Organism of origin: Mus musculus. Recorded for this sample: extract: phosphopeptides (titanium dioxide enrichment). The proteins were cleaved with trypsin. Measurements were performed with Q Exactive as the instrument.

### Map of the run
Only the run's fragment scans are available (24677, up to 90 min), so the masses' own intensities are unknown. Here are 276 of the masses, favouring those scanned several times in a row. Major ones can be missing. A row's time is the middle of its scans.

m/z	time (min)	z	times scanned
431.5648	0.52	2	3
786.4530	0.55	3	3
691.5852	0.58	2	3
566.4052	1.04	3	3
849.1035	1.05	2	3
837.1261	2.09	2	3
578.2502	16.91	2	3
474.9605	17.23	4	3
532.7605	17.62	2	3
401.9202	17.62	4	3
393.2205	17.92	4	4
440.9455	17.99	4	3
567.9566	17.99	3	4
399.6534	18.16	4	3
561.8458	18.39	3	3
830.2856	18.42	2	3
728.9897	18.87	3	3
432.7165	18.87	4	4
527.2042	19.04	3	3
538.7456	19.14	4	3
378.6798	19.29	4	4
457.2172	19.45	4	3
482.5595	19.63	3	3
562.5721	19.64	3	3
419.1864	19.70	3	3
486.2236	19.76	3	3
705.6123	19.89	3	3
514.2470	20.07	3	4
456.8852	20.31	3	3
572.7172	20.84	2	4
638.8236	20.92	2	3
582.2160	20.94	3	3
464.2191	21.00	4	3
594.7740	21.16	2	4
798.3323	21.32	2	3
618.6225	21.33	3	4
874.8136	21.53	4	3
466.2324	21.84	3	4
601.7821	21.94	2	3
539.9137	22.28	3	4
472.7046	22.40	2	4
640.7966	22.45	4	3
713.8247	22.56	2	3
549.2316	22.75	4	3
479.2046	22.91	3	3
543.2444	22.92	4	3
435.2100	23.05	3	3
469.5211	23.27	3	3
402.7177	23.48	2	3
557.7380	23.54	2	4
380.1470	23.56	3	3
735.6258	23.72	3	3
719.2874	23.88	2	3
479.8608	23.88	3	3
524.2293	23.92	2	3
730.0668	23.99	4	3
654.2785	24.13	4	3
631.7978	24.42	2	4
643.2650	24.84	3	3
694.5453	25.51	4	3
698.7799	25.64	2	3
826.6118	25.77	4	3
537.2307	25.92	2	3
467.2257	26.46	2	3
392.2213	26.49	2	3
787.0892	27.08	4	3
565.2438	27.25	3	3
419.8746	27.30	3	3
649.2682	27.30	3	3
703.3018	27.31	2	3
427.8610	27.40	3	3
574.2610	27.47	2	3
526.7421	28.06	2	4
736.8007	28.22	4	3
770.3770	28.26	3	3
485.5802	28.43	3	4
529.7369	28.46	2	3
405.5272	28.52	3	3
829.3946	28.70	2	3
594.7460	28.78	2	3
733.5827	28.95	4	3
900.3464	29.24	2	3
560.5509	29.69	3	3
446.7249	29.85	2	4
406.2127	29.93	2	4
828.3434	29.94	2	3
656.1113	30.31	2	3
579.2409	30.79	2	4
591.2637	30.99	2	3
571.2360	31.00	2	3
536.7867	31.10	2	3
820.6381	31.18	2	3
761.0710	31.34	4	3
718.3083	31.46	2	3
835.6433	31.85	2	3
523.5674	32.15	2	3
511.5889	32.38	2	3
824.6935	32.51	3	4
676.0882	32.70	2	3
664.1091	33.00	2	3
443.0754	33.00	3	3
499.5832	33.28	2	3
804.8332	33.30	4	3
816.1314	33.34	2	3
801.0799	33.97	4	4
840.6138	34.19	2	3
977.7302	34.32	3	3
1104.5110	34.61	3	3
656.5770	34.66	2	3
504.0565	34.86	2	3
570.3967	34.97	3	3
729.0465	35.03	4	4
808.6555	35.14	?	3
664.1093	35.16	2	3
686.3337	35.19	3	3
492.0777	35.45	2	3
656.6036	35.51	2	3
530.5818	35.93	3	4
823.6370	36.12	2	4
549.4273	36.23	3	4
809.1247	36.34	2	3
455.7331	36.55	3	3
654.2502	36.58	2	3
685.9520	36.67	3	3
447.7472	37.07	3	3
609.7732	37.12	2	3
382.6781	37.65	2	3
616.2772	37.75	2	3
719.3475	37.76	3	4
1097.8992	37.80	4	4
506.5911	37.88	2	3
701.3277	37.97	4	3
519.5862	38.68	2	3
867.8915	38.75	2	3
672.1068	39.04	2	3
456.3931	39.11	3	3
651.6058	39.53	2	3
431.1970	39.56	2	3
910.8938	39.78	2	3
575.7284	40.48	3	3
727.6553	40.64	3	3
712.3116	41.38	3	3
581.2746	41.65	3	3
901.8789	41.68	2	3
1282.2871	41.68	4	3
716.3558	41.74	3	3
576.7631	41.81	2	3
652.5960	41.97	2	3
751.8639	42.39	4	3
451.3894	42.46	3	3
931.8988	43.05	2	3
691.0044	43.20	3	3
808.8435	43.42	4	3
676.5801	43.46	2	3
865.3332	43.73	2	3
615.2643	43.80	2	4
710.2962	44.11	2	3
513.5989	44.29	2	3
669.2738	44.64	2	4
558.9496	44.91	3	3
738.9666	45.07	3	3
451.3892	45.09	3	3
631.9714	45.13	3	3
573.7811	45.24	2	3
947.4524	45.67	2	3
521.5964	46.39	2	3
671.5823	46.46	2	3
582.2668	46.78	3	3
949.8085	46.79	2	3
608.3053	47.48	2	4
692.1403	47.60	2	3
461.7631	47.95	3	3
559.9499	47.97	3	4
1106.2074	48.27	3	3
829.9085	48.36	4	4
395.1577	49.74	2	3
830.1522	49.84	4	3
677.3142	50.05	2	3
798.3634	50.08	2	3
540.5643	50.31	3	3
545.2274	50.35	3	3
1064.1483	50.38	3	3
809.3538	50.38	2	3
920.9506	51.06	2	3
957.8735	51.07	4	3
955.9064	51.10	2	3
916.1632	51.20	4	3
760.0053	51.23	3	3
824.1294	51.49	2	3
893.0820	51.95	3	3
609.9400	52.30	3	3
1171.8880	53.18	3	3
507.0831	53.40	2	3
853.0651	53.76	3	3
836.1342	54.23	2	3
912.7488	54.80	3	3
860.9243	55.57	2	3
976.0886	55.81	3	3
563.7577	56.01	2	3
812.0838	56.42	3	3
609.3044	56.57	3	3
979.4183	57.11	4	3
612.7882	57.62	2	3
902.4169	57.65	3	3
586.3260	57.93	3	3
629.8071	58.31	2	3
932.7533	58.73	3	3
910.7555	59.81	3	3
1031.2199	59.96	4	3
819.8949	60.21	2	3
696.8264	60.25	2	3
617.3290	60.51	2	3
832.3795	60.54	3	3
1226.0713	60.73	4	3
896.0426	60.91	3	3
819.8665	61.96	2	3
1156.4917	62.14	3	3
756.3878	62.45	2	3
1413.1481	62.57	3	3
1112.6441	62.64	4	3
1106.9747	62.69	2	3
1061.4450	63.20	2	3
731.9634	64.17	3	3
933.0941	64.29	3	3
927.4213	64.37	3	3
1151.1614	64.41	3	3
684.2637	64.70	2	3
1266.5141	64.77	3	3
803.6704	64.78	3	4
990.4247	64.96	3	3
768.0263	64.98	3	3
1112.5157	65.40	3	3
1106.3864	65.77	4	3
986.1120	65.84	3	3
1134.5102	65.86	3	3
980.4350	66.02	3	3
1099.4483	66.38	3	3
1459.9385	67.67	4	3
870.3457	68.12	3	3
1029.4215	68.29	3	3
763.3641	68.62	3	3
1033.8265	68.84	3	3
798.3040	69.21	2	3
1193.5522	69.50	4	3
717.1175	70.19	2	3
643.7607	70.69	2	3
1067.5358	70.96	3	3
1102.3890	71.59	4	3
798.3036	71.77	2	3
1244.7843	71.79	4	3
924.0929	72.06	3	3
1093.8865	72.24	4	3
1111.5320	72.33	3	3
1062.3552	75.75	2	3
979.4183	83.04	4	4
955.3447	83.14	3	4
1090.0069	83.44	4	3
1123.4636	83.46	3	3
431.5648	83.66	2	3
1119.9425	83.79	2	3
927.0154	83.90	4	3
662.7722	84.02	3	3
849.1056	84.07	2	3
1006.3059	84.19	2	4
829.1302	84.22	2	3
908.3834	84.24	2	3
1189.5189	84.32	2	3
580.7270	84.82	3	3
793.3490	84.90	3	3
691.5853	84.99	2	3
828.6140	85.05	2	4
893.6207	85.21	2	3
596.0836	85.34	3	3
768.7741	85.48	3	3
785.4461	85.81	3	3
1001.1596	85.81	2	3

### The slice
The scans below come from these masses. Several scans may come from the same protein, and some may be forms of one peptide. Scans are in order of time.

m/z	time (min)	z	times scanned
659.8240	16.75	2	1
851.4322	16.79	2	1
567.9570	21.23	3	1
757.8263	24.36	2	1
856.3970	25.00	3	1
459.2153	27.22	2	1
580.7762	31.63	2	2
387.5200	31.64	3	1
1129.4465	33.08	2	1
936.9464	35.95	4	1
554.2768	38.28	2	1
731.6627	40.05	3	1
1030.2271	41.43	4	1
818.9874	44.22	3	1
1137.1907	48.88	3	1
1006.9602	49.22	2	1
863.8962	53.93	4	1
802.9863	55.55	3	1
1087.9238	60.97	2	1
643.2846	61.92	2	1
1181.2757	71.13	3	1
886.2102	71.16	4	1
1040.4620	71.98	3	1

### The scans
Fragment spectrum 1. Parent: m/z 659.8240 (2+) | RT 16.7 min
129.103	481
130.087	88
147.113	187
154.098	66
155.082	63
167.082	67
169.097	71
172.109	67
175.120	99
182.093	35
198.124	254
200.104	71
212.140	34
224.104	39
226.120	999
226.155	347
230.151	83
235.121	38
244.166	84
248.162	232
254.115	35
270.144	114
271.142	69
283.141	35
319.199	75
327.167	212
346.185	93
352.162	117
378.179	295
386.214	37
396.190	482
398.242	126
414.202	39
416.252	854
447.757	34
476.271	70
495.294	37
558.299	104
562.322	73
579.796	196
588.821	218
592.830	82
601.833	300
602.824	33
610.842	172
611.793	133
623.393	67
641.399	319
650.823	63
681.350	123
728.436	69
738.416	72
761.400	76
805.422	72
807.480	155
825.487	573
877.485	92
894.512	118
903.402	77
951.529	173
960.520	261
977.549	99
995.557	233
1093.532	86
Call: PQTS[Phospho]PSPKPATK
Confidence: 0.99
Assignments:
129.103	481	y_1-H2O
130.087	88	y_1-NH3
147.113	187	y_1
154.098	66	unassigned
155.082	63	unassigned
167.082	67	unassigned
169.097	71	int. PA
172.109	67	unassigned
175.120	99	unassigned
182.093	35	unassigned
198.124	254	a_2
200.104	71	unassigned
212.140	34	unassigned
224.104	39	unassigned
226.120	999	b_2
226.155	347	int. PK
230.151	83	y_2-H2O
235.121	38	unassigned
244.166	84	unassigned
248.162	232	y_2
254.115	35	unassigned
270.144	114	int. PAT
271.142	69	unassigned
283.141	35	unassigned
319.199	75	y_3
327.167	212	b_3
346.185	93	unassigned
352.162	117	unassigned
378.179	295	unassigned
386.214	37	unassigned
396.190	482	b_4-H3PO4
398.242	126	y_4-H2O
414.202	39	unassigned
416.252	854	y_4
447.757	34	y_9-H3PO4^2
476.271	70	unassigned
495.294	37	int. PKPAT
558.299	104	unassigned
562.322	73	unassigned
579.796	196	unassigned
588.821	218	unassigned
592.830	82	unassigned
601.833	300	unassigned
602.824	33	unassigned
610.842	172	precursor-H3PO4^2
611.793	133	unassigned
623.393	67	y_6-H2O
641.399	319	y_6
650.823	63	precursor-H2O^2
681.350	123	unassigned
728.436	69	y_7
738.416	72	unassigned
761.400	76	unassigned
805.422	72	b_8-H3PO4
807.480	155	y_8-H2O
825.487	573	y_8
877.485	92	unassigned
894.512	118	y_9-H3PO4
903.402	77	b_8
951.529	173	unassigned
960.520	261	unassigned
977.549	99	unassigned
995.557	233	y_10-H3PO4
1093.532	86	y_10

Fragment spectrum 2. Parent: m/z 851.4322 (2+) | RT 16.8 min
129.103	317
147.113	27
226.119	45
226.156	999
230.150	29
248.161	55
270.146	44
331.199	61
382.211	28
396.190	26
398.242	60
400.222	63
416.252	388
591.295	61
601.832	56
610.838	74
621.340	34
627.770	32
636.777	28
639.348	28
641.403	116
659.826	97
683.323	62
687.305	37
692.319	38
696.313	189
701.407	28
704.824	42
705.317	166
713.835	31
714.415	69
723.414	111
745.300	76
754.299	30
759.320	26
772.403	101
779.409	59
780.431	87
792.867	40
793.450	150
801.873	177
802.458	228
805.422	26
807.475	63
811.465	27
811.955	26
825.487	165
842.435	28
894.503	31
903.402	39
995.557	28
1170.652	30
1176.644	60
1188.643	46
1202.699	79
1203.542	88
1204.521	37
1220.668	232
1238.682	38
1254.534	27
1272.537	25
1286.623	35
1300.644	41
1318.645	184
Relative to scan 1, the neutral mass is about 383.22 Da heavier. Shared peaks include that scan's y_1, y_2, y_4, y_6 and y_8. Shifted by that mass: scan 1's b_8 to 1286.623 (b_12 here).
Call: SAPKPQTS[Phospho]PSPKPATK
Confidence: 0.90
Assignments:
129.103	317	y_1-H2O
147.113	27	y_1
226.119	45	unassigned
226.156	999	unassigned
230.150	29	y_2-H2O
248.161	55	y_2
270.146	44	int. PAT
331.199	61	unassigned
382.211	28	unassigned
396.190	26	unassigned
398.242	60	y_4-H2O
400.222	63	unassigned
416.252	388	y_4
591.295	61	unassigned
601.832	56	unassigned
610.838	74	y_12-H3PO4^2
621.340	34	unassigned
627.770	32	unassigned
636.777	28	unassigned
639.348	28	unassigned
641.403	116	y_6
659.826	97	y_12^2
683.323	62	unassigned
687.305	37	unassigned
692.319	38	unassigned
696.313	189	unassigned
701.407	28	unassigned
704.824	42	unassigned
705.317	166	unassigned
713.835	31	unassigned
714.415	69	unassigned
723.414	111	y_14-H3PO4^2
745.300	76	unassigned
754.299	30	unassigned
759.320	26	unassigned
772.403	101	y_14^2
779.409	59	b_8-H3PO4
780.431	87	unassigned
792.867	40	unassigned
793.450	150	unassigned
801.873	177	unassigned
802.458	228	unassigned
805.422	26	unassigned
807.475	63	y_8-H2O
811.465	27	unassigned
811.955	26	unassigned
825.487	165	y_8
842.435	28	precursor-H2O^2
894.503	31	y_9-H3PO4
903.402	39	unassigned
995.557	28	y_10-H3PO4
1170.652	30	unassigned
1176.644	60	unassigned
1188.643	46	b_12-H3PO4
1202.699	79	unassigned
1203.542	88	unassigned
1204.521	37	unassigned
1220.668	232	y_12-H3PO4
1238.682	38	unassigned
1254.534	27	unassigned
1272.537	25	unassigned
1286.623	35	b_12
1300.644	41	y_12-H2O
1318.645	184	y_12

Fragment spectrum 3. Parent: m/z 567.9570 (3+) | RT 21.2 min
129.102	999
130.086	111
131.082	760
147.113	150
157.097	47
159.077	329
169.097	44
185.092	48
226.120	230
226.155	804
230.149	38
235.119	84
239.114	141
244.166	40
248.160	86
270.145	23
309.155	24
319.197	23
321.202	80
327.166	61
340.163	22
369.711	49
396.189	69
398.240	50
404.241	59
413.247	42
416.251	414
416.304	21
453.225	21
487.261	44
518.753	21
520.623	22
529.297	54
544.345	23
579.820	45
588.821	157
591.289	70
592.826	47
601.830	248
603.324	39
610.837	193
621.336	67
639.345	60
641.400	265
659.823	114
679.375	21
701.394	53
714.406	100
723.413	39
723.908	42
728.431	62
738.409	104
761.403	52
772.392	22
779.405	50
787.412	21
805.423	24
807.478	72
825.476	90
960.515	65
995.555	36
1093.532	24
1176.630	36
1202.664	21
The same neutral mass as scan 2, at another charge, but 4 min later. Recurring here: scan 2's y_1, y_2, y_4, y_6, y_8, y_12^2 and y_14^2.
Call: SAPKPQTS[Phospho]PSPKPATK
Confidence: 0.80
Next best: SAPKPQT[Phospho]SPSPKPATK 0.20
Assignments (best match):
129.102	999	y_1-H2O
130.086	111	y_1-NH3
131.082	760	a_2
147.113	150	y_1
157.097	47	int. PS-CO
159.077	329	b_2
169.097	44	int. AP
185.092	48	int. PS
226.120	230	int. PQ
226.155	804	int. PK
230.149	38	y_2-H2O
235.119	84	unassigned
239.114	141	unassigned
244.166	40	unassigned
248.160	86	y_2
270.145	23	int. PAT
309.155	24	int. PQT-H2O
319.197	23	y_3
321.202	80	y_6^2
327.166	61	int. PQT
340.163	22	unassigned
369.711	49	unassigned
396.189	69	unassigned
398.240	50	y_4-H2O
404.241	59	y_8-H2O^2
413.247	42	y_8^2
416.251	414	y_4
416.304	21	unassigned
453.225	21	unassigned
487.261	44	unassigned
518.753	21	unassigned
520.623	22	unassigned
529.297	54	unassigned
544.345	23	y_5
579.820	45	unassigned
588.821	157	unassigned
591.289	70	unassigned
592.826	47	unassigned
601.830	248	unassigned
603.324	39	unassigned
610.837	193	y_12-H3PO4^2
621.336	67	unassigned
639.345	60	unassigned
641.400	265	y_6
659.823	114	y_12^2
679.375	21	unassigned
701.394	53	unassigned
714.406	100	unassigned
723.413	39	y_14-H3PO4^2
723.908	42	unassigned
728.431	62	y_7
738.409	104	unassigned
761.403	52	unassigned
772.392	22	y_14^2
779.405	50	b_8-H3PO4
787.412	21	unassigned
805.423	24	unassigned
807.478	72	y_8-H2O
825.476	90	y_8
960.515	65	unassigned
995.555	36	y_10-H3PO4
1093.532	24	y_10
1176.630	36	unassigned
1202.664	21	unassigned

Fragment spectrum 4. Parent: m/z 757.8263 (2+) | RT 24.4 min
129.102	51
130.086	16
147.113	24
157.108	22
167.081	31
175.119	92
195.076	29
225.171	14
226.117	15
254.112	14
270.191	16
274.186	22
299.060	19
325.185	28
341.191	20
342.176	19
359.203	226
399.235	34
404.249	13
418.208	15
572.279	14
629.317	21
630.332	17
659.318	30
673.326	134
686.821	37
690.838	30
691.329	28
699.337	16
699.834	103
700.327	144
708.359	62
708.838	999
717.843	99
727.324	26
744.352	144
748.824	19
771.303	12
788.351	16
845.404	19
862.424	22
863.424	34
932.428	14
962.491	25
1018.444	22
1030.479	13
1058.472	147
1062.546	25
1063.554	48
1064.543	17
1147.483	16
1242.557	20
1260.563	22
Call: RLETEDTSGS[Phospho]PSR
Confidence: 0.98
Assignments:
129.102	51	unassigned
130.086	16	unassigned
147.113	24	unassigned
157.108	22	y_1-H2O
167.081	31	unassigned
175.119	92	y_1
195.076	29	unassigned
225.171	14	unassigned
226.117	15	unassigned
254.112	14	unassigned
270.191	16	b_2
274.186	22	unassigned
299.060	19	unassigned
325.185	28	unassigned
341.191	20	y_3-H2O
342.176	19	y_3-NH3
359.203	226	y_3
399.235	34	b_3
404.249	13	unassigned
418.208	15	unassigned
572.279	14	y_6-H3PO4
629.317	21	b_5
630.332	17	unassigned
659.318	30	unassigned
673.326	134	y_7-H3PO4
686.821	37	unassigned
690.838	30	unassigned
691.329	28	unassigned
699.337	16	unassigned
699.834	103	unassigned
700.327	144	unassigned
708.359	62	unassigned
708.838	999	precursor-H3PO4^2
717.843	99	unassigned
727.324	26	b_6-NH3
744.352	144	b_6
748.824	19	precursor-H2O^2
771.303	12	y_7
788.351	16	y_8-H3PO4
845.404	19	b_7
862.424	22	unassigned
863.424	34	unassigned
932.428	14	b_8
962.491	25	unassigned
1018.444	22	y_10-H3PO4
1030.479	13	unassigned
1058.472	147	b_10-H3PO4
1062.546	25	unassigned
1063.554	48	unassigned
1064.543	17	unassigned
1147.483	16	y_11-H3PO4
1242.557	20	b_12-H3PO4
1260.563	22	y_12-H3PO4

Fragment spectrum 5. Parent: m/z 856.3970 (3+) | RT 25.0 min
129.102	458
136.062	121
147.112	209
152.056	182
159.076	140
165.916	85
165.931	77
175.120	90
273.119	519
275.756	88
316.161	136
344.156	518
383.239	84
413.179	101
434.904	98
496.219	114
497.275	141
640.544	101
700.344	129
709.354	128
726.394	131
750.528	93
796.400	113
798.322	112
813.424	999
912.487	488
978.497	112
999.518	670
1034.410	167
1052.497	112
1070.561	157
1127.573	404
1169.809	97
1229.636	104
Call: ASNAST[Phospho]PTKGNTETGASVSQTNHVK
Confidence: 0.55
Next best: ASNAS[Phospho]TPTKGNTETGASVSQTNHVK 0.20; ASNASTPTKGNT[Phospho]ETGASVSQTNHVK 0.10; ASNASTPT[Phospho]KGNTETGASVSQTNHVK 0.10
Assignments (best match):
129.102	458	y_1-H2O
136.062	121	unassigned
147.112	209	y_1
152.056	182	unassigned
159.076	140	b_2
165.916	85	unassigned
165.931	77	unassigned
175.120	90	unassigned
273.119	519	b_3
275.756	88	unassigned
316.161	136	a_4
344.156	518	b_4
383.239	84	y_3
413.179	101	b_5-H2O
434.904	98	unassigned
496.219	114	unassigned
497.275	141	y_4
640.544	101	unassigned
700.344	129	unassigned
709.354	128	y_6-NH3
726.394	131	y_6
750.528	93	unassigned
796.400	113	y_7-NH3
798.322	112	unassigned
813.424	999	y_7
912.487	488	y_8
978.497	112	y_19^2
999.518	670	y_9
1034.410	167	unassigned
1052.497	112	unassigned
1070.561	157	y_10
1127.573	404	y_11
1169.809	97	unassigned
1229.636	104	unassigned

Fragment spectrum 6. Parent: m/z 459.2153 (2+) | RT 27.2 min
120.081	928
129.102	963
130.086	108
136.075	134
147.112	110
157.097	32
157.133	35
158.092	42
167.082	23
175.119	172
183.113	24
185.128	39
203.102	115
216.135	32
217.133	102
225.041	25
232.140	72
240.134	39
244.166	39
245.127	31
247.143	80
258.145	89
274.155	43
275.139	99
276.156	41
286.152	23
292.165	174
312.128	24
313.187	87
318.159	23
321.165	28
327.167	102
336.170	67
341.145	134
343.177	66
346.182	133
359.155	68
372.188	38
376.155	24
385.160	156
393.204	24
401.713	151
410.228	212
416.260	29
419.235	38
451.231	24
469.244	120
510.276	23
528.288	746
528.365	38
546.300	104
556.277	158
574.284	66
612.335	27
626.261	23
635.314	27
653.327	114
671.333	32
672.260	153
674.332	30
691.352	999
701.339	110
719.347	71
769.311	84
Call: KYS[Phospho]LNGR
Confidence: 0.99
Assignments:
120.081	928	unassigned
129.102	963	unassigned
130.086	108	unassigned
136.075	134	immonium Y
147.112	110	unassigned
157.097	32	unassigned
157.133	35	unassigned
158.092	42	y_1-NH3
167.082	23	unassigned
175.119	172	y_1
183.113	24	unassigned
185.128	39	unassigned
203.102	115	unassigned
216.135	32	unassigned
217.133	102	unassigned
225.041	25	unassigned
232.140	72	y_2
240.134	39	unassigned
244.166	39	unassigned
245.127	31	unassigned
247.143	80	unassigned
258.145	89	unassigned
274.155	43	b_2-H2O
275.139	99	b_2-NH3
276.156	41	unassigned
286.152	23	unassigned
292.165	174	b_2
312.128	24	unassigned
313.187	87	unassigned
318.159	23	unassigned
321.165	28	unassigned
327.167	102	unassigned
336.170	67	unassigned
341.145	134	unassigned
343.177	66	unassigned
346.182	133	y_3
359.155	68	unassigned
372.188	38	unassigned
376.155	24	unassigned
385.160	156	unassigned
393.204	24	unassigned
401.713	151	unassigned
410.228	212	precursor-H3PO4^2
416.260	29	unassigned
419.235	38	unassigned
451.231	24	unassigned
469.244	120	unassigned
510.276	23	unassigned
528.288	746	y_5-H3PO4
528.365	38	unassigned
546.300	104	unassigned
556.277	158	unassigned
574.284	66	unassigned
612.335	27	unassigned
626.261	23	y_5
635.314	27	unassigned
653.327	114	unassigned
671.333	32	unassigned
672.260	153	unassigned
674.332	30	unassigned
691.352	999	y_6-H3PO4
701.339	110	unassigned
719.347	71	unassigned
769.311	84	unassigned

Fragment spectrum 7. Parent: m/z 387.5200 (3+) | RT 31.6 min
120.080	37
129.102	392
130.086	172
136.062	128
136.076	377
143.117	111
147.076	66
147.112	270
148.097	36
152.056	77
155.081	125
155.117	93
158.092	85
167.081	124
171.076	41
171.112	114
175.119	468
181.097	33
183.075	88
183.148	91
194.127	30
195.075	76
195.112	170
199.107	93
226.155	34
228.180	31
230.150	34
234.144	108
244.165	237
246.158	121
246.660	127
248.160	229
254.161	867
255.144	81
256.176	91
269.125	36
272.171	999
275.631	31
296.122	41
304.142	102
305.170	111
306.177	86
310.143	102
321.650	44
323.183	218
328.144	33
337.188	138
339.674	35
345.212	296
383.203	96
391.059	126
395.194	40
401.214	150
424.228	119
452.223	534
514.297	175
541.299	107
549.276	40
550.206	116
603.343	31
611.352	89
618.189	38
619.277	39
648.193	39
Call: RPS[Phospho]EPLEPR
Confidence: 0.99
Assignments:
120.080	37	unassigned
129.102	392	unassigned
130.086	172	unassigned
136.062	128	unassigned
136.076	377	unassigned
143.117	111	unassigned
147.076	66	unassigned
147.112	270	unassigned
148.097	36	unassigned
152.056	77	unassigned
155.081	125	unassigned
155.117	93	unassigned
158.092	85	y_1-NH3
167.081	124	unassigned
171.076	41	unassigned
171.112	114	unassigned
175.119	468	y_1
181.097	33	unassigned
183.075	88	unassigned
183.148	91	unassigned
194.127	30	unassigned
195.075	76	unassigned
195.112	170	unassigned
199.107	93	unassigned
226.155	34	unassigned
228.180	31	unassigned
230.150	34	unassigned
234.144	108	unassigned
244.165	237	unassigned
246.158	121	unassigned
246.660	127	unassigned
248.160	229	unassigned
254.161	867	b_2
255.144	81	y_2-NH3
256.176	91	unassigned
269.125	36	unassigned
272.171	999	y_2
275.631	31	unassigned
296.122	41	unassigned
304.142	102	unassigned
305.170	111	unassigned
306.177	86	y_5^2
310.143	102	unassigned
321.650	44	unassigned
323.183	218	b_3-H3PO4
328.144	33	unassigned
337.188	138	unassigned
339.674	35	unassigned
345.212	296	unassigned
383.203	96	y_3-H2O
391.059	126	unassigned
395.194	40	unassigned
401.214	150	y_3
424.228	119	unassigned
452.223	534	b_4-H3PO4
514.297	175	y_4
541.299	107	unassigned
549.276	40	b_5-H3PO4
550.206	116	b_4
603.343	31	unassigned
611.352	89	y_5
618.189	38	unassigned
619.277	39	unassigned
648.193	39	unassigned

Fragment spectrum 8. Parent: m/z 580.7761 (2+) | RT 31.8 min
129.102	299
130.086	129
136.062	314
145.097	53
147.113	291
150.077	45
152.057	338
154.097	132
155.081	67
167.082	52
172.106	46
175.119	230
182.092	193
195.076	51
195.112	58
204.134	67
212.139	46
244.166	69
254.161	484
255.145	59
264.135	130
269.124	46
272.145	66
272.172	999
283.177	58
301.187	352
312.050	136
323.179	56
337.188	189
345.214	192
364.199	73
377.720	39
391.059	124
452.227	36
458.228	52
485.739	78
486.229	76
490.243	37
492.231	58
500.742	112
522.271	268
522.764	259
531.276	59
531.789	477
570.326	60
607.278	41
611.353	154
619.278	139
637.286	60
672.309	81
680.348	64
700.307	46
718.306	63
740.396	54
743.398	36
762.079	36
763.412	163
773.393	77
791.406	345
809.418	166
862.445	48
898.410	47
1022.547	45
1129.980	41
Same neutral mass as scan 7, in a different charge state and at about the same time. The peaks in common include scan 7's b_2, y_1, y_2 and y_5.
Call: RPS[Phospho]EPLEPR
Confidence: 0.98
Assignments:
129.102	299	unassigned
130.086	129	unassigned
136.062	314	unassigned
145.097	53	unassigned
147.113	291	unassigned
150.077	45	unassigned
152.057	338	unassigned
154.097	132	unassigned
155.081	67	unassigned
167.082	52	unassigned
172.106	46	unassigned
175.119	230	y_1
182.092	193	unassigned
195.076	51	unassigned
195.112	58	unassigned
204.134	67	unassigned
212.139	46	unassigned
244.166	69	unassigned
254.161	484	b_2
255.145	59	y_2-NH3
264.135	130	unassigned
269.124	46	unassigned
272.145	66	unassigned
272.172	999	y_2
283.177	58	unassigned
301.187	352	unassigned
312.050	136	unassigned
323.179	56	b_3-H3PO4
337.188	189	unassigned
345.214	192	unassigned
364.199	73	unassigned
377.720	39	unassigned
391.059	124	unassigned
452.227	36	b_4-H3PO4
458.228	52	unassigned
485.739	78	unassigned
486.229	76	unassigned
490.243	37	unassigned
492.231	58	unassigned
500.742	112	unassigned
522.271	268	unassigned
522.764	259	unassigned
531.276	59	unassigned
531.789	477	precursor-H3PO4^2
570.326	60	unassigned
607.278	41	unassigned
611.353	154	y_5
619.278	139	unassigned
637.286	60	unassigned
672.309	81	unassigned
680.348	64	unassigned
700.307	46	unassigned
718.306	63	unassigned
740.396	54	y_6
743.398	36	unassigned
762.079	36	unassigned
763.412	163	unassigned
773.393	77	unassigned
791.406	345	b_7-H3PO4
809.418	166	y_7-H3PO4
862.445	48	unassigned
898.410	47	unassigned
1022.547	45	unassigned
1129.980	41	unassigned

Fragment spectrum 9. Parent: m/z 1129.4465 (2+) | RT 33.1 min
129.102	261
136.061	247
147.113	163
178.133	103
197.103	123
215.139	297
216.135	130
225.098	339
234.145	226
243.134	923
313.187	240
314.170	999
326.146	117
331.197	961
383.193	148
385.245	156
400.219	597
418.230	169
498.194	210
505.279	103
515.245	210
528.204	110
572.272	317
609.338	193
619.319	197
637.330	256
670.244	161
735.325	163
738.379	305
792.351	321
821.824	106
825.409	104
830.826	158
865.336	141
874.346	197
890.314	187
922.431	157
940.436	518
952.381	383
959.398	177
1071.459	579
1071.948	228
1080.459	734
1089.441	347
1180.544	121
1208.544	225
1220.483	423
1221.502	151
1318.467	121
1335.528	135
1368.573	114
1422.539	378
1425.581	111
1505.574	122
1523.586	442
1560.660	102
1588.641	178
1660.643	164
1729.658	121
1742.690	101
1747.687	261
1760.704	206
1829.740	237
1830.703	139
Call: LEAVSHTSDMHC[Carbamidomethyl]GYGDS[Phospho]PSK
Confidence: 0.99
Assignments:
129.102	261	y_1-H2O
136.061	247	unassigned
147.113	163	y_1
178.133	103	unassigned
197.103	123	int. SH-CO
215.139	297	a_2
216.135	130	y_2-H2O
225.098	339	int. SH
234.145	226	y_2
243.134	923	b_2
313.187	240	y_3-H2O
314.170	999	b_3
326.146	117	int. SHT
331.197	961	y_3
383.193	148	unassigned
385.245	156	unassigned
400.219	597	y_4-H3PO4
418.230	169	unassigned
498.194	210	y_4
505.279	103	unassigned
515.245	210	y_5-H3PO4
528.204	110	unassigned
572.272	317	y_6-H3PO4
609.338	193	a_6
619.319	197	b_6-H2O
637.330	256	b_6
670.244	161	y_6
735.325	163	y_7-H3PO4
738.379	305	b_7
792.351	321	y_8-H3PO4
821.824	106	unassigned
825.409	104	b_8
830.826	158	y_15-H3PO4^2
865.336	141	unassigned
874.346	197	y_16-H3PO4^2
890.314	187	y_8
922.431	157	b_9-H2O
940.436	518	b_9
952.381	383	y_9-H3PO4
959.398	177	y_18-H3PO4^2
1071.459	579	unassigned
1071.948	228	unassigned
1080.459	734	precursor-H3PO4^2
1089.441	347	y_10-H3PO4
1180.544	121	a_11
1208.544	225	b_11
1220.483	423	y_11-H3PO4
1221.502	151	unassigned
1318.467	121	y_11
1335.528	135	y_12-H3PO4
1368.573	114	b_12
1422.539	378	y_13-H3PO4
1425.581	111	b_13
1505.574	122	unassigned
1523.586	442	y_14-H3PO4
1560.660	102	a_14
1588.641	178	b_14
1660.643	164	y_15-H3PO4
1729.658	121	unassigned
1742.690	101	b_16-H2O
1747.687	261	y_16-H3PO4
1760.704	206	b_16
1829.740	237	b_17-H3PO4
1830.703	139	unassigned

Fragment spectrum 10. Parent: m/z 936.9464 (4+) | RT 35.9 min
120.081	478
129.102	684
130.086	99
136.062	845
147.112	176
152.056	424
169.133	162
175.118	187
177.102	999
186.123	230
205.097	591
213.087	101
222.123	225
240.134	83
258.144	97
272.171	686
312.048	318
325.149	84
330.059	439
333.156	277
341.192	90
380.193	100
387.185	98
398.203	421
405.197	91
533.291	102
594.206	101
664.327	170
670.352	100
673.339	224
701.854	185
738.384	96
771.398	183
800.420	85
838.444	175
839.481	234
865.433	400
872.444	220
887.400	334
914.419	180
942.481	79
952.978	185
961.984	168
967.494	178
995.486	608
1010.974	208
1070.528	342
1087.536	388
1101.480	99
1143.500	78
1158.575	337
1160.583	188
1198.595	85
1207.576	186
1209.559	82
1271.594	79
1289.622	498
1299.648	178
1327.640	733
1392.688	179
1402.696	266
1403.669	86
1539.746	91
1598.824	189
Call: GFQPSRPTAQQEPDGKPASS[Phospho]PVIMASQTTHKEEK
Confidence: 0.80
Next best: GFQPSRPTAQQEPDGKPAS[Phospho]SPVIMASQTTHKEEK 0.20
Assignments (best match):
120.081	478	immonium F
129.102	684	y_1-H2O
130.086	99	y_1-NH3
136.062	845	unassigned
147.112	176	y_1
152.056	424	unassigned
169.133	162	unassigned
175.118	187	unassigned
177.102	999	a_2
186.123	230	int. GK
205.097	591	b_2
213.087	101	int. PD
222.123	225	unassigned
240.134	83	unassigned
258.144	97	y_2-H2O
272.171	686	unassigned
312.048	318	unassigned
325.149	84	unassigned
330.059	439	unassigned
333.156	277	b_3
341.192	90	int. PSR
380.193	100	unassigned
387.185	98	y_3-H2O
398.203	421	int. PTAQ
405.197	91	y_3
533.291	102	y_4
594.206	101	unassigned
664.327	170	b_12^2
670.352	100	y_5
673.339	224	b_6
701.854	185	y_12^2
738.384	96	unassigned
771.398	183	y_6
800.420	85	unassigned
838.444	175	unassigned
839.481	234	unassigned
865.433	400	unassigned
872.444	220	y_7
887.400	334	unassigned
914.419	180	unassigned
942.481	79	b_9
952.978	185	unassigned
961.984	168	y_18-H3PO4^2
967.494	178	unassigned
995.486	608	unassigned
1010.974	208	y_18^2
1070.528	342	b_10
1087.536	388	y_9
1101.480	99	unassigned
1143.500	78	unassigned
1158.575	337	y_10
1160.583	188	y_22-H3PO4^2
1198.595	85	b_11
1207.576	186	unassigned
1209.559	82	y_22^2
1271.594	79	y_11-H2O
1289.622	498	y_11
1299.648	178	a_12
1327.640	733	b_12
1392.688	179	unassigned
1402.696	266	y_12
1403.669	86	unassigned
1539.746	91	unassigned
1598.824	189	y_14

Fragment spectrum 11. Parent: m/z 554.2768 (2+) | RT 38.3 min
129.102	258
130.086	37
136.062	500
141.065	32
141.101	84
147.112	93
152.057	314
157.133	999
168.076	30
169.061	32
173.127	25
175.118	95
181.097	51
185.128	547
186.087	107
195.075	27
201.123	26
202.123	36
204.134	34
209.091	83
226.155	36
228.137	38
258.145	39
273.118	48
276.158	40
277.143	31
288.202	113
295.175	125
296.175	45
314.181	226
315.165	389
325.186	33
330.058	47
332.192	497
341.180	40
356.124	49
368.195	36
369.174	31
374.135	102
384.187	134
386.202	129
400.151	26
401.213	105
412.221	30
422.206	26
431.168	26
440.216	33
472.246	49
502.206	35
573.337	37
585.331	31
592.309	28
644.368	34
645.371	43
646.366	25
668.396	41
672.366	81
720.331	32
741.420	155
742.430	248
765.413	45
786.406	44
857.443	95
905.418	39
Call: no reliable match

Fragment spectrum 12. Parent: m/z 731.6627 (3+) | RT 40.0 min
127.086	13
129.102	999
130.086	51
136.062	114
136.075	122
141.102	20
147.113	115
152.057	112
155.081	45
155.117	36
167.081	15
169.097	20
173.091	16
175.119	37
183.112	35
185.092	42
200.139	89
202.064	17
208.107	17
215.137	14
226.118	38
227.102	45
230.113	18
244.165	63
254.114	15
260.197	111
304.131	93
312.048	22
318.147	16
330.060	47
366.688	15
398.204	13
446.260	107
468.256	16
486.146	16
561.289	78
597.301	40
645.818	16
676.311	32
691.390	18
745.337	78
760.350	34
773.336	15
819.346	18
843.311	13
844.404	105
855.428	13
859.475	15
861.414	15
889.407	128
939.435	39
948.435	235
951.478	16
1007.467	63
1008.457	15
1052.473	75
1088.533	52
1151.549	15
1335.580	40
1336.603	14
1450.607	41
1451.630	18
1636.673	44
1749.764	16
Call: AKPVRDEYEYVS[Phospho]DDGELK
Confidence: 0.99
Assignments:
127.086	13	unassigned
129.102	999	y_1-H2O
130.086	51	y_1-NH3
136.062	114	unassigned
136.075	122	immonium Y
141.102	20	unassigned
147.113	115	y_1
152.057	112	unassigned
155.081	45	unassigned
155.117	36	unassigned
167.081	15	unassigned
169.097	20	unassigned
173.091	16	unassigned
175.119	37	unassigned
183.112	35	b_2-NH3
185.092	42	unassigned
200.139	89	b_2
202.064	17	unassigned
208.107	17	unassigned
215.137	14	unassigned
226.118	38	unassigned
227.102	45	unassigned
230.113	18	unassigned
244.165	63	unassigned
254.114	15	unassigned
260.197	111	y_2
304.131	93	unassigned
312.048	22	unassigned
318.147	16	unassigned
330.060	47	unassigned
366.688	15	unassigned
398.204	13	unassigned
446.260	107	y_4
468.256	16	int. PVRD
486.146	16	unassigned
561.289	78	y_5
597.301	40	int. PVRDE
645.818	16	unassigned
676.311	32	y_6
691.390	18	unassigned
745.337	78	y_7-H3PO4
760.350	34	unassigned
773.336	15	unassigned
819.346	18	unassigned
843.311	13	y_7
844.404	105	y_8-H3PO4
855.428	13	unassigned
859.475	15	unassigned
861.414	15	unassigned
889.407	128	unassigned
939.435	39	unassigned
948.435	235	y_16-H3PO4^2
951.478	16	unassigned
1007.467	63	y_9-H3PO4
1008.457	15	unassigned
1052.473	75	y_17-H2O^2
1088.533	52	b_9
1151.549	15	unassigned
1335.580	40	unassigned
1336.603	14	unassigned
1450.607	41	unassigned
1451.630	18	unassigned
1636.673	44	unassigned
1749.764	16	unassigned

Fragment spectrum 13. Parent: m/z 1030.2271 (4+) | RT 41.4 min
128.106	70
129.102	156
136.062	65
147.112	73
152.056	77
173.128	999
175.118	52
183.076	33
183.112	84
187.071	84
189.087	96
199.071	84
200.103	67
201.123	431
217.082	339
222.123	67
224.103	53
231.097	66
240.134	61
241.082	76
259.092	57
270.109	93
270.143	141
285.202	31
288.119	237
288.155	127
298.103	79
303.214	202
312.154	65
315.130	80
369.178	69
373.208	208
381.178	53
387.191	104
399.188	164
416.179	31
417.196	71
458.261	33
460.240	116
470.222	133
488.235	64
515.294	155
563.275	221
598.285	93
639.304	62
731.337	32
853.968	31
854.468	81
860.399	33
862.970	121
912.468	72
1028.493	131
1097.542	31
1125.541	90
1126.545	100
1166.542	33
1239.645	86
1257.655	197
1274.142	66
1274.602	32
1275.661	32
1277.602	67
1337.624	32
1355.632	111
Call: SLSEAQDTSLQQSVSQNHSST[Phospho]PNKKPTFQLSS[Phospho]PDRK
Confidence: 0.15
Next best: SLSEAQDTS[Phospho]LQQSVSQNHSSTPNKKPTFQLSS[Phospho]PDRK 0.10; SLSEAQDTSLQQS[Phospho]VSQNHSSTPNKKPTFQLSS[Phospho]PDRK 0.10; SLSEAQDTSLQQSVSQNHS[Phospho]STPNKKPTFQLSS[Phospho]PDRK 0.10
Assignments (best match):
128.106	70	unassigned
129.102	156	y_1-H2O
136.062	65	unassigned
147.112	73	y_1
152.056	77	unassigned
173.128	999	a_2
175.118	52	unassigned
183.076	33	unassigned
183.112	84	b_2-H2O
187.071	84	unassigned
189.087	96	int. TS
199.071	84	int. SE-H2O
200.103	67	int. AQ
201.123	431	b_2
217.082	339	int. SE
222.123	67	unassigned
224.103	53	unassigned
231.097	66	unassigned
240.134	61	unassigned
241.082	76	unassigned
259.092	57	unassigned
270.109	93	int. SEA-H2O
270.143	141	b_3-H2O
285.202	31	y_2-H2O
288.119	237	int. SEA
288.155	127	b_3
298.103	79	unassigned
303.214	202	y_2
312.154	65	unassigned
315.130	80	int. AQD
369.178	69	unassigned
373.208	208	unassigned
381.178	53	unassigned
387.191	104	unassigned
399.188	164	b_4-H2O
416.179	31	int. SEAQ
417.196	71	b_4
458.261	33	unassigned
460.240	116	a_5
470.222	133	b_5-H2O
488.235	64	b_5
515.294	155	y_4
563.275	221	unassigned
598.285	93	b_6-H2O
639.304	62	unassigned
731.337	32	unassigned
853.968	31	unassigned
854.468	81	unassigned
860.399	33	unassigned
862.970	121	y_15-H3PO4^2
912.468	72	unassigned
1028.493	131	unassigned
1097.542	31	unassigned
1125.541	90	unassigned
1126.545	100	unassigned
1166.542	33	unassigned
1239.645	86	unassigned
1257.655	197	y_11-H3PO4
1274.142	66	unassigned
1274.602	32	unassigned
1275.661	32	unassigned
1277.602	67	unassigned
1337.624	32	y_11-H2O
1355.632	111	y_11

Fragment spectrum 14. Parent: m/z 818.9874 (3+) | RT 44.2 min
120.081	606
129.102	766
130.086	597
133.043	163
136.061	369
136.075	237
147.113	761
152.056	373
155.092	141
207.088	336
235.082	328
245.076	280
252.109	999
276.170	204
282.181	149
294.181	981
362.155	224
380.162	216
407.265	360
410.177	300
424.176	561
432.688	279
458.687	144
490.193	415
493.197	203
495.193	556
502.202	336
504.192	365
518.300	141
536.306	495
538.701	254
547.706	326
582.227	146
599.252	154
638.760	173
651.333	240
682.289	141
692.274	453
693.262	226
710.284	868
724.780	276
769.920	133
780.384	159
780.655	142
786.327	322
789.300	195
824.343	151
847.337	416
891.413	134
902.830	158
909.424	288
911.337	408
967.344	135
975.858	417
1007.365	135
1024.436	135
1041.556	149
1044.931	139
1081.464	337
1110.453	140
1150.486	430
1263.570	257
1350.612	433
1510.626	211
Call: HNQDSQHC[Carbamidomethyl]SLS[Phospho]GDEEDELFK
Confidence: 0.98
Assignments:
120.081	606	immonium F
129.102	766	y_1-H2O
130.086	597	y_1-NH3
133.043	163	immonium C(cam)
136.061	369	unassigned
136.075	237	unassigned
147.113	761	y_1
152.056	373	unassigned
155.092	141	unassigned
207.088	336	unassigned
235.082	328	b_2-NH3
245.076	280	int. DE
252.109	999	b_2
276.170	204	y_2-H2O
282.181	149	unassigned
294.181	981	y_2
362.155	224	b_3-H2O
380.162	216	b_3
407.265	360	y_3
410.177	300	unassigned
424.176	561	b_7^2
432.688	279	unassigned
458.687	144	unassigned
490.193	415	unassigned
493.197	203	unassigned
495.193	556	b_4
502.202	336	unassigned
504.192	365	b_8^2
518.300	141	y_4-H2O
536.306	495	y_4
538.701	254	b_9-H2O^2
547.706	326	b_9^2
582.227	146	b_5
599.252	154	unassigned
638.760	173	b_11-H3PO4^2
651.333	240	y_5
682.289	141	a_6
692.274	453	b_6-H2O
693.262	226	b_6-NH3
710.284	868	b_6
724.780	276	b_13-H3PO4^2
769.920	133	unassigned
780.384	159	y_6
780.655	142	unassigned
786.327	322	precursor-H3PO4^3
789.300	195	b_14-H3PO4^2
824.343	151	y_14-H3PO4^2
847.337	416	b_7
891.413	134	y_7-H2O
902.830	158	unassigned
909.424	288	y_7
911.337	408	b_16-H3PO4^2
967.344	135	unassigned
975.858	417	b_17-H3PO4^2
1007.365	135	b_8
1024.436	135	y_8
1041.556	149	unassigned
1044.931	139	unassigned
1081.464	337	y_9
1110.453	140	y_19-H3PO4^2
1150.486	430	y_10-H3PO4
1263.570	257	y_11-H3PO4
1350.612	433	y_12-H3PO4
1510.626	211	y_13-H3PO4

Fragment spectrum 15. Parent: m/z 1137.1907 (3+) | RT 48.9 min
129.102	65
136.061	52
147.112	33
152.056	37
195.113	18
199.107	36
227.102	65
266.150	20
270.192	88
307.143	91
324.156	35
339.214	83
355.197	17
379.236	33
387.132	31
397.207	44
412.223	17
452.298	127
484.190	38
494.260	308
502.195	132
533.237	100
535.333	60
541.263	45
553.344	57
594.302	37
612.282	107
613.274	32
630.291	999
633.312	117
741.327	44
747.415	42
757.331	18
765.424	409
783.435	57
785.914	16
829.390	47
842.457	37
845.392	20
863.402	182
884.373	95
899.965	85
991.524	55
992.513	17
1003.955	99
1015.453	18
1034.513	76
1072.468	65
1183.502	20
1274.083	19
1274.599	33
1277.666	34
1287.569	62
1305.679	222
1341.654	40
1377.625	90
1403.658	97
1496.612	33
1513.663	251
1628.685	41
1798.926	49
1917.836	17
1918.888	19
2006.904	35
Call: RLS[Phospho]LTPDPEKGEPPALDPESQGGEAQPPEC[Carbamidomethyl]K
Confidence: 0.98
Assignments:
129.102	65	y_1-H2O
136.061	52	unassigned
147.112	33	y_1
152.056	37	unassigned
195.113	18	int. PP
199.107	36	int. TP
227.102	65	int. PE
266.150	20	int. PPA
270.192	88	b_2
307.143	91	y_2
324.156	35	int. EPP
339.214	83	b_3-H3PO4
355.197	17	int. PEK
379.236	33	int. PPAL
387.132	31	int. PEC[Carbamidomethyl]
397.207	44	int. PALD
412.223	17	unassigned
452.298	127	b_4-H3PO4
484.190	38	unassigned
494.260	308	int. PPALD
502.195	132	unassigned
533.237	100	y_4
535.333	60	unassigned
541.263	45	int. PEKGE
553.344	57	b_5-H3PO4
594.302	37	unassigned
612.282	107	y_5-H2O
613.274	32	unassigned
630.291	999	y_5
633.312	117	b_5-H2O
741.327	44	y_6-NH3
747.415	42	unassigned
757.331	18	y_14^2
765.424	409	b_7-H3PO4
783.435	57	unassigned
785.914	16	b_15-H3PO4^2
829.390	47	y_7
842.457	37	b_16-H3PO4^2
845.392	20	b_7-H2O
863.402	182	b_7
884.373	95	unassigned
899.965	85	b_17-H3PO4^2
991.524	55	b_9-H3PO4
992.513	17	unassigned
1003.955	99	y_19^2
1015.453	18	y_9
1034.513	76	unassigned
1072.468	65	y_10
1183.502	20	y_11-NH3
1274.083	19	y_24^2
1274.599	33	b_11
1277.666	34	unassigned
1287.569	62	y_12
1305.679	222	b_12-H3PO4
1341.654	40	b_26-H3PO4^2
1377.625	90	unassigned
1403.658	97	b_12
1496.612	33	y_14-NH3
1513.663	251	y_14
1628.685	41	y_15
1798.926	49	b_17-H3PO4
1917.836	17	unassigned
1918.888	19	unassigned
2006.904	35	y_19

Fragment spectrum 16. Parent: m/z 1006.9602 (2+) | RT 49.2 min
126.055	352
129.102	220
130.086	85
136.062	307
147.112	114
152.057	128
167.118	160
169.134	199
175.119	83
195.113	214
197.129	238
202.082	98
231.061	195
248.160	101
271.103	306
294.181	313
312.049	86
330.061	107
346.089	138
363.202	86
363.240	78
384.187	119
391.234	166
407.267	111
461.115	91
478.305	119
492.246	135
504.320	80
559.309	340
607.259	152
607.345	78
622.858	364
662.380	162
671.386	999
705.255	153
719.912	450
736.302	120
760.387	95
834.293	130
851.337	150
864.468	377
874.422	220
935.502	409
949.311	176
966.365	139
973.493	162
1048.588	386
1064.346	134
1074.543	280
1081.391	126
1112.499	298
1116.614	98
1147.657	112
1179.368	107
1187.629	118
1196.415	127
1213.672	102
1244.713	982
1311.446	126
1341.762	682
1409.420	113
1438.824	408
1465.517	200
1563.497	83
Call: SNS[Phospho]LSEQLTVNSNPDTVK
Confidence: 0.40
Next best: SNSLS[Phospho]EQLTVNSNPDTVK 0.40; S[Phospho]NSLSEQLTVNSNPDTVK 0.10
Assignments (best match):
126.055	352	unassigned
129.102	220	y_1-H2O
130.086	85	y_1-NH3
136.062	307	unassigned
147.112	114	y_1
152.057	128	unassigned
167.118	160	unassigned
169.134	199	unassigned
175.119	83	unassigned
195.113	214	unassigned
197.129	238	unassigned
202.082	98	b_2
231.061	195	unassigned
248.160	101	unassigned
271.103	306	b_3-H3PO4
294.181	313	unassigned
312.049	86	unassigned
330.061	107	unassigned
346.089	138	unassigned
363.202	86	unassigned
363.240	78	unassigned
384.187	119	b_4-H3PO4
391.234	166	unassigned
407.267	111	unassigned
461.115	91	unassigned
478.305	119	unassigned
492.246	135	unassigned
504.320	80	unassigned
559.309	340	y_5
607.259	152	unassigned
607.345	78	unassigned
622.858	364	unassigned
662.380	162	unassigned
671.386	999	unassigned
705.255	153	unassigned
719.912	450	unassigned
736.302	120	unassigned
760.387	95	y_7
834.293	130	unassigned
851.337	150	unassigned
864.468	377	unassigned
874.422	220	y_8
935.502	409	unassigned
949.311	176	unassigned
966.365	139	unassigned
973.493	162	y_9
1048.588	386	unassigned
1064.346	134	unassigned
1074.543	280	y_10
1081.391	126	unassigned
1112.499	298	unassigned
1116.614	98	unassigned
1147.657	112	unassigned
1179.368	107	unassigned
1187.629	118	y_11
1196.415	127	unassigned
1213.672	102	unassigned
1244.713	982	unassigned
1311.446	126	unassigned
1341.762	682	unassigned
1409.420	113	unassigned
1438.824	408	unassigned
1465.517	200	unassigned
1563.497	83	unassigned

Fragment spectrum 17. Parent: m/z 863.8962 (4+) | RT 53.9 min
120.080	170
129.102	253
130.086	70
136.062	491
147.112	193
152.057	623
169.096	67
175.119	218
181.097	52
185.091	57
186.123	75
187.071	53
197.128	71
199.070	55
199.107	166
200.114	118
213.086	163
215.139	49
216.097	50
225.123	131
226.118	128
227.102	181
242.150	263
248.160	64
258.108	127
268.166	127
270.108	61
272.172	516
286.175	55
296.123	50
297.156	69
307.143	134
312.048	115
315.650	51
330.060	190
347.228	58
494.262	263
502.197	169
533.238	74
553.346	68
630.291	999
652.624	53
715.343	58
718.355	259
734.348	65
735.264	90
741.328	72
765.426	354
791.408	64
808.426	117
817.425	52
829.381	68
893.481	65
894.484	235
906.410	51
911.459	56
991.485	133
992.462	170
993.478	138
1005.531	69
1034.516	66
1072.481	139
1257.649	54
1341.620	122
Call: not identified

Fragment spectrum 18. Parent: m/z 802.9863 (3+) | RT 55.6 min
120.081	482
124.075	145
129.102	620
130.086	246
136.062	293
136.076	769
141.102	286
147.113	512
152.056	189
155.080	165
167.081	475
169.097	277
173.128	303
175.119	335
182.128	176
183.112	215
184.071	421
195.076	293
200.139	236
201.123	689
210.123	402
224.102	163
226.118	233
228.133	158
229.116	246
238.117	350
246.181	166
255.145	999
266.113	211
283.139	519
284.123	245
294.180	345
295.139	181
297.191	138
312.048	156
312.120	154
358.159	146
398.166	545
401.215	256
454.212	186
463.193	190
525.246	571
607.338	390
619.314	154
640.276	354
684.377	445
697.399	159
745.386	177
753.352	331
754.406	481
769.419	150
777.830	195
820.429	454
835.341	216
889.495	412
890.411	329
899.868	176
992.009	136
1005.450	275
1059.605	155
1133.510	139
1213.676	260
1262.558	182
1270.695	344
Call: NS[Phospho]VDLEDYEEQDHLDAC[Carbamidomethyl]FK
Confidence: 0.99
Assignments:
120.081	482	immonium F
124.075	145	unassigned
129.102	620	y_1-H2O
130.086	246	y_1-NH3
136.062	293	unassigned
136.076	769	immonium Y
141.102	286	unassigned
147.113	512	y_1
152.056	189	unassigned
155.080	165	unassigned
167.081	475	unassigned
169.097	277	unassigned
173.128	303	unassigned
175.119	335	unassigned
182.128	176	unassigned
183.112	215	unassigned
184.071	421	b_2-H3PO4
195.076	293	unassigned
200.139	236	unassigned
201.123	689	unassigned
210.123	402	unassigned
224.102	163	unassigned
226.118	233	unassigned
228.133	158	unassigned
229.116	246	unassigned
238.117	350	unassigned
246.181	166	unassigned
255.145	999	unassigned
266.113	211	unassigned
283.139	519	b_3-H3PO4
284.123	245	unassigned
294.180	345	y_2
295.139	181	unassigned
297.191	138	unassigned
312.048	156	unassigned
312.120	154	unassigned
358.159	146	int. DLE
398.166	545	b_4-H3PO4
401.215	256	unassigned
454.212	186	y_3
463.193	190	unassigned
525.246	571	y_4
607.338	390	unassigned
619.314	154	unassigned
640.276	354	y_5
684.377	445	unassigned
697.399	159	unassigned
745.386	177	unassigned
753.352	331	y_6
754.406	481	unassigned
769.419	150	unassigned
777.830	195	y_12^2
820.429	454	unassigned
835.341	216	y_13^2
889.495	412	unassigned
890.411	329	y_7
899.868	176	y_14^2
992.009	136	unassigned
1005.450	275	y_8
1059.605	155	unassigned
1133.510	139	y_9
1213.676	260	unassigned
1262.558	182	y_10
1270.695	344	unassigned

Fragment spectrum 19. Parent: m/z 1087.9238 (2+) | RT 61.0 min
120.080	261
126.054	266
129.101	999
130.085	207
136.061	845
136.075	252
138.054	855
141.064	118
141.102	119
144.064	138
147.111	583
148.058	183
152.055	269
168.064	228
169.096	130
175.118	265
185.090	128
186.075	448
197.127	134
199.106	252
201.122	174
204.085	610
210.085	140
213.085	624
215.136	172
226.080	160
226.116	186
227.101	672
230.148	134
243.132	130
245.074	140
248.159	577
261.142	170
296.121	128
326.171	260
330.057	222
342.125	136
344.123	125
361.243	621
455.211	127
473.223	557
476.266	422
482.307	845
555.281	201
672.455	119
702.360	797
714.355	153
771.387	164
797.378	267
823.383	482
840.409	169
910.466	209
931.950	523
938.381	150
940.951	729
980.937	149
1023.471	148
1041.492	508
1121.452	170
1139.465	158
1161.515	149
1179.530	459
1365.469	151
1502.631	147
Call: no peptide assigned

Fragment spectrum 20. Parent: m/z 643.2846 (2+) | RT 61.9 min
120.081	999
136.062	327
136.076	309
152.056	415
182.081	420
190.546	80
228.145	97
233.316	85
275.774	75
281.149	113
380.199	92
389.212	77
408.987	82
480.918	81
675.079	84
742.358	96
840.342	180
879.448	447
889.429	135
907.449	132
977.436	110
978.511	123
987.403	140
Call: not identified

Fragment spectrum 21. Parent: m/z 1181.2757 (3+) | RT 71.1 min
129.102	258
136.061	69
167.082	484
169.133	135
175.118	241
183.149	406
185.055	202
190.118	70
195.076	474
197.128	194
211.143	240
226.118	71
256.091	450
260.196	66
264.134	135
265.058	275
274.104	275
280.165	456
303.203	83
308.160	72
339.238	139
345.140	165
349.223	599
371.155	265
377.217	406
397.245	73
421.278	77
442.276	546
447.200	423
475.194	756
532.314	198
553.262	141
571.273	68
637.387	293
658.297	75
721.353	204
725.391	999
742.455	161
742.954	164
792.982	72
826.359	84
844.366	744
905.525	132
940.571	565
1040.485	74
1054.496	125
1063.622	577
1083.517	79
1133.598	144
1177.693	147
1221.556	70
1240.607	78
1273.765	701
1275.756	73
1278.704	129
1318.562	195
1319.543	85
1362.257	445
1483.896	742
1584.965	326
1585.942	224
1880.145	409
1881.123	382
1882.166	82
Call: DSAAPS[Phospho]PIPASDSLSADPVVTPLPLPLKPGEPGLR
Confidence: 0.85
Assignments:
129.102	258	unassigned
136.061	69	unassigned
167.082	484	unassigned
169.133	135	int. PV-CO
175.118	241	y_1
183.149	406	int. PI-CO
185.055	202	b_2-H2O
190.118	70	unassigned
195.076	474	unassigned
197.128	194	int. PV
211.143	240	int. PI
226.118	71	unassigned
256.091	450	b_3-H2O
260.196	66	unassigned
264.134	135	unassigned
265.058	275	int. PS[Phospho]
274.104	275	b_3
280.165	456	unassigned
303.203	83	unassigned
308.160	72	unassigned
339.238	139	int. PLK
345.140	165	b_4
349.223	599	unassigned
371.155	265	int. PASD
377.217	406	unassigned
397.245	73	int. PVVT
421.278	77	int. PLPL
442.276	546	y_4
447.200	423	unassigned
475.194	756	int. PS[Phospho]PI
532.314	198	y_10^2
553.262	141	unassigned
571.273	68	int. PASDSL
637.387	293	y_12^2
658.297	75	unassigned
721.353	204	b_8-H3PO4
725.391	999	y_7
742.455	161	y_14^2
742.954	164	y_14^2 iso1
792.982	72	y_15^2
826.359	84	unassigned
844.366	744	unassigned
905.525	132	unassigned
940.571	565	y_18^2
1040.485	74	unassigned
1054.496	125	unassigned
1063.622	577	y_10
1083.517	79	unassigned
1133.598	144	unassigned
1177.693	147	unassigned
1221.556	70	unassigned
1240.607	78	unassigned
1273.765	701	y_12
1275.756	73	unassigned
1278.704	129	unassigned
1318.562	195	unassigned
1319.543	85	unassigned
1362.257	445	y_27^2
1483.896	742	y_14
1584.965	326	y_15
1585.942	224	unassigned
1880.145	409	y_18
1881.123	382	unassigned
1882.166	82	unassigned

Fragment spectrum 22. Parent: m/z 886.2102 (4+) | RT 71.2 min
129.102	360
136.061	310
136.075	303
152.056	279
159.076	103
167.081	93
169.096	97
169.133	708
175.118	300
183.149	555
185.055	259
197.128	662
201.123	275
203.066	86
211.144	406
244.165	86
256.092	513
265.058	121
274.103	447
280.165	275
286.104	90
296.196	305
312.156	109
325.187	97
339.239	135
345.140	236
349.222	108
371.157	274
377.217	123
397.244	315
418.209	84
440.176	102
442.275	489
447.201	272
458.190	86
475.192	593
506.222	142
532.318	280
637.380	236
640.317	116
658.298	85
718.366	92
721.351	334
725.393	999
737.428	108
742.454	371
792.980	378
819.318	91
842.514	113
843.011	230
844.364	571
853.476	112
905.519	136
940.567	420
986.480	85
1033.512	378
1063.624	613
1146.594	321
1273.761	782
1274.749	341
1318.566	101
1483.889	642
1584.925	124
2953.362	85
The same neutral mass as scan 21, at another charge and at about the same time. The peaks in common include that scan's y_10, y_10^2, y_12, y_12^2, y_14, y_14^2, y_15^2 and y_18^2.
Call: DSAAPS[Phospho]PIPASDSLSADPVVTPLPLPLKPGEPGLR
Confidence: 0.75
Next best: DSAAPSPIPASDSLS[Phospho]ADPVVTPLPLPLKPGEPGLR 0.05; DSAAPSPIPASDS[Phospho]LSADPVVTPLPLPLKPGEPGLR 0.05
Assignments (best match):
129.102	360	unassigned
136.061	310	unassigned
136.075	303	unassigned
152.056	279	unassigned
159.076	103	int. SA
167.081	93	unassigned
169.096	97	int. AP
169.133	708	int. PV-CO
175.118	300	y_1
183.149	555	int. PI-CO
185.055	259	b_2-H2O
197.128	662	int. PV
201.123	275	int. SL
203.066	86	b_2
211.144	406	int. PI
244.165	86	unassigned
256.092	513	b_3-H2O
265.058	121	int. PS[Phospho]
274.103	447	b_3
280.165	275	unassigned
286.104	90	unassigned
296.196	305	int. PVV
312.156	109	int. DPV
325.187	97	unassigned
339.239	135	int. PLK
345.140	236	b_4
349.222	108	unassigned
371.157	274	int. PASD
377.217	123	unassigned
397.244	315	int. PVVT
418.209	84	unassigned
440.176	102	unassigned
442.275	489	y_4
447.201	272	unassigned
458.190	86	int. PASDS
475.192	593	int. PS[Phospho]PI
506.222	142	unassigned
532.318	280	y_10^2
637.380	236	y_12^2
640.317	116	unassigned
658.298	85	unassigned
718.366	92	unassigned
721.351	334	b_8-H3PO4
725.393	999	y_7
737.428	108	unassigned
742.454	371	y_14^2
792.980	378	y_15^2
819.318	91	b_8
842.514	113	y_16^2
843.011	230	unassigned
844.364	571	unassigned
853.476	112	y_8
905.519	136	unassigned
940.567	420	y_18^2
986.480	85	unassigned
1033.512	378	unassigned
1063.624	613	y_10
1146.594	321	unassigned
1273.761	782	y_12
1274.749	341	unassigned
1318.566	101	unassigned
1483.889	642	y_14
1584.925	124	y_15
2953.362	85	unassigned

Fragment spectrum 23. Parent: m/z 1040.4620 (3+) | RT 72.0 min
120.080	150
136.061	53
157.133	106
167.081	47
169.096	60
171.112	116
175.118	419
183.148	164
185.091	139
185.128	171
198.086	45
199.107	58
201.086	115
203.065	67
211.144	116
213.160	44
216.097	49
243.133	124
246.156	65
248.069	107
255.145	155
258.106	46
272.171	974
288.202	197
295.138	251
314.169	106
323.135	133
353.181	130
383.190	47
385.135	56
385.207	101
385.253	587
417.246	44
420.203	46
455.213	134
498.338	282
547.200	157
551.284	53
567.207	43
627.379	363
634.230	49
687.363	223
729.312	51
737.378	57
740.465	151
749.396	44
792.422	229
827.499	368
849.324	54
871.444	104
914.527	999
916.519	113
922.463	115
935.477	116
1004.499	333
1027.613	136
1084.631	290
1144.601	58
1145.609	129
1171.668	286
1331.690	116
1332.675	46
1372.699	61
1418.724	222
Call: DSSQESQSGTVS[Phospho]DAELSC[Carbamidomethyl]SGISSLEILPR
Confidence: 0.45
Next best: DSSQESQSGT[Phospho]VSDAELSC[Carbamidomethyl]SGISSLEILPR 0.30; DSSQESQS[Phospho]GTVSDAELSC[Carbamidomethyl]SGISSLEILPR 0.15
Assignments (best match):
120.080	150	unassigned
136.061	53	unassigned
157.133	106	unassigned
167.081	47	unassigned
169.096	60	unassigned
171.112	116	int. GI
175.118	419	y_1
183.148	164	int. LP-CO
185.091	139	unassigned
185.128	171	unassigned
198.086	45	int. SQ-H2O
199.107	58	unassigned
201.086	115	int. AE
203.065	67	b_2
211.144	116	int. LP
213.160	44	unassigned
216.097	49	int. SQ
243.133	124	int. EL
246.156	65	unassigned
248.069	107	int. SC[Carbamidomethyl]
255.145	155	y_2-NH3
258.106	46	int. QE
272.171	974	y_2
288.202	197	unassigned
295.138	251	unassigned
314.169	106	int. AEL
323.135	133	unassigned
353.181	130	unassigned
383.190	47	unassigned
385.135	56	unassigned
385.207	101	unassigned
385.253	587	y_3
417.246	44	unassigned
420.203	46	unassigned
455.213	134	unassigned
498.338	282	y_4
547.200	157	b_5
551.284	53	unassigned
567.207	43	unassigned
627.379	363	y_5
634.230	49	b_6
687.363	223	unassigned
729.312	51	unassigned
737.378	57	unassigned
740.465	151	y_6
749.396	44	unassigned
792.422	229	unassigned
827.499	368	y_7
849.324	54	b_8
871.444	104	unassigned
914.527	999	y_8
916.519	113	unassigned
922.463	115	unassigned
935.477	116	unassigned
1004.499	333	unassigned
1027.613	136	y_9
1084.631	290	y_10
1144.601	58	unassigned
1145.609	129	unassigned
1171.668	286	y_11
1331.690	116	y_12
1332.675	46	unassigned
1372.699	61	unassigned
1418.724	222	y_13

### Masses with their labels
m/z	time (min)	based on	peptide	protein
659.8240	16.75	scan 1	PQTS[Phospho]PSPKPATK	Cap1
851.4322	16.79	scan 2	SAPKPQTS[Phospho]PSPKPATK	Cap1
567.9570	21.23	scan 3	SAPKPQTS[Phospho]PSPKPATK (site uncertain)	Cap1
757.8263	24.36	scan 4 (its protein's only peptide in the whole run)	RLETEDTSGS[Phospho]PSR	Lmnb2 (rests on one peptide)
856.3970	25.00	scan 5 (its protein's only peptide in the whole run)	ASNAST[Phospho]PTKGNTETGASVSQTNHVK (site uncertain)	Cdk13 (rests on one peptide)
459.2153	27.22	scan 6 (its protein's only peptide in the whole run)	KYS[Phospho]LNGR	Nfatc1 (rests on one peptide)
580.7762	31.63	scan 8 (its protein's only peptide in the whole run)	RPS[Phospho]EPLEPR	Rufy3 (or a close relative) (rests on one peptide)
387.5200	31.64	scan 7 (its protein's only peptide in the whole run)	RPS[Phospho]EPLEPR	Rufy3 (or a close relative) (rests on one peptide)
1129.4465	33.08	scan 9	LEAVSHTSDMHC[Carbamidomethyl]GYGDS[Phospho]PSK	Cap1
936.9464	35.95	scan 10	GFQPSRPTAQQEPDGKPASS[Phospho]PVIMASQTTHKEEK (site uncertain)	Copb2
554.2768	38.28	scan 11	unlabelled	-
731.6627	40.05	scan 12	AKPVRDEYEYVS[Phospho]DDGELK	Phf2
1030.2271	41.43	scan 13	SLSEAQDTSLQQSVSQNHSST[Phospho]PNKKPTFQLSS[Phospho]PDRK (only a guess)	Dnttip2, if the peptide is right
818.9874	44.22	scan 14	HNQDSQHC[Carbamidomethyl]SLS[Phospho]GDEEDELFK	Fkbp15
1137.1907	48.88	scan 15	RLS[Phospho]LTPDPEKGEPPALDPESQGGEAQPPEC[Carbamidomethyl]K	Fkbp15
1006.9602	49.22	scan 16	SNS[Phospho]LSEQLTVNSNPDTVK (site uncertain)	Fkbp15
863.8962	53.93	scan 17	unlabelled	-
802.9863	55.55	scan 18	NS[Phospho]VDLEDYEEQDHLDAC[Carbamidomethyl]FK	Phf2
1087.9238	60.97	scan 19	unlabelled	-
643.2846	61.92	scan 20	unlabelled	-
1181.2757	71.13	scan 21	DSAAPS[Phospho]PIPASDSLSADPVVTPLPLPLKPGEPGLR	Fkbp15
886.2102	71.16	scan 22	DSAAPS[Phospho]PIPASDSLSADPVVTPLPLPLKPGEPGLR (site uncertain)	Fkbp15
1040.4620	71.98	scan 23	DSSQESQSGTVS[Phospho]DAELSC[Carbamidomethyl]SGISSLEILPR (site uncertain)	Dnttip2

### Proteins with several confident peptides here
- Scans 1, 2, 3 and 9: 3 peptides of Adenylyl cyclase-associated protein 1 (Cap1, P40124). These scans cover residues 18-37 and 300-315 of its 474 residues.
- Scans 12 and 18: 2 peptides of Lysine-specific demethylase PHF2 (Phf2, Q9WTU0). These scans cover residues 666-683 and 847-865 of its 1096 residues.
- Scans 14, 15, 16, 21 and 22: 4 peptides of FK506-binding protein 15 (Fkbp15, Q6P9Q6). These scans cover residues 305-339, 342-359, 1089-1119 and 1149-1168 of its 1216 residues.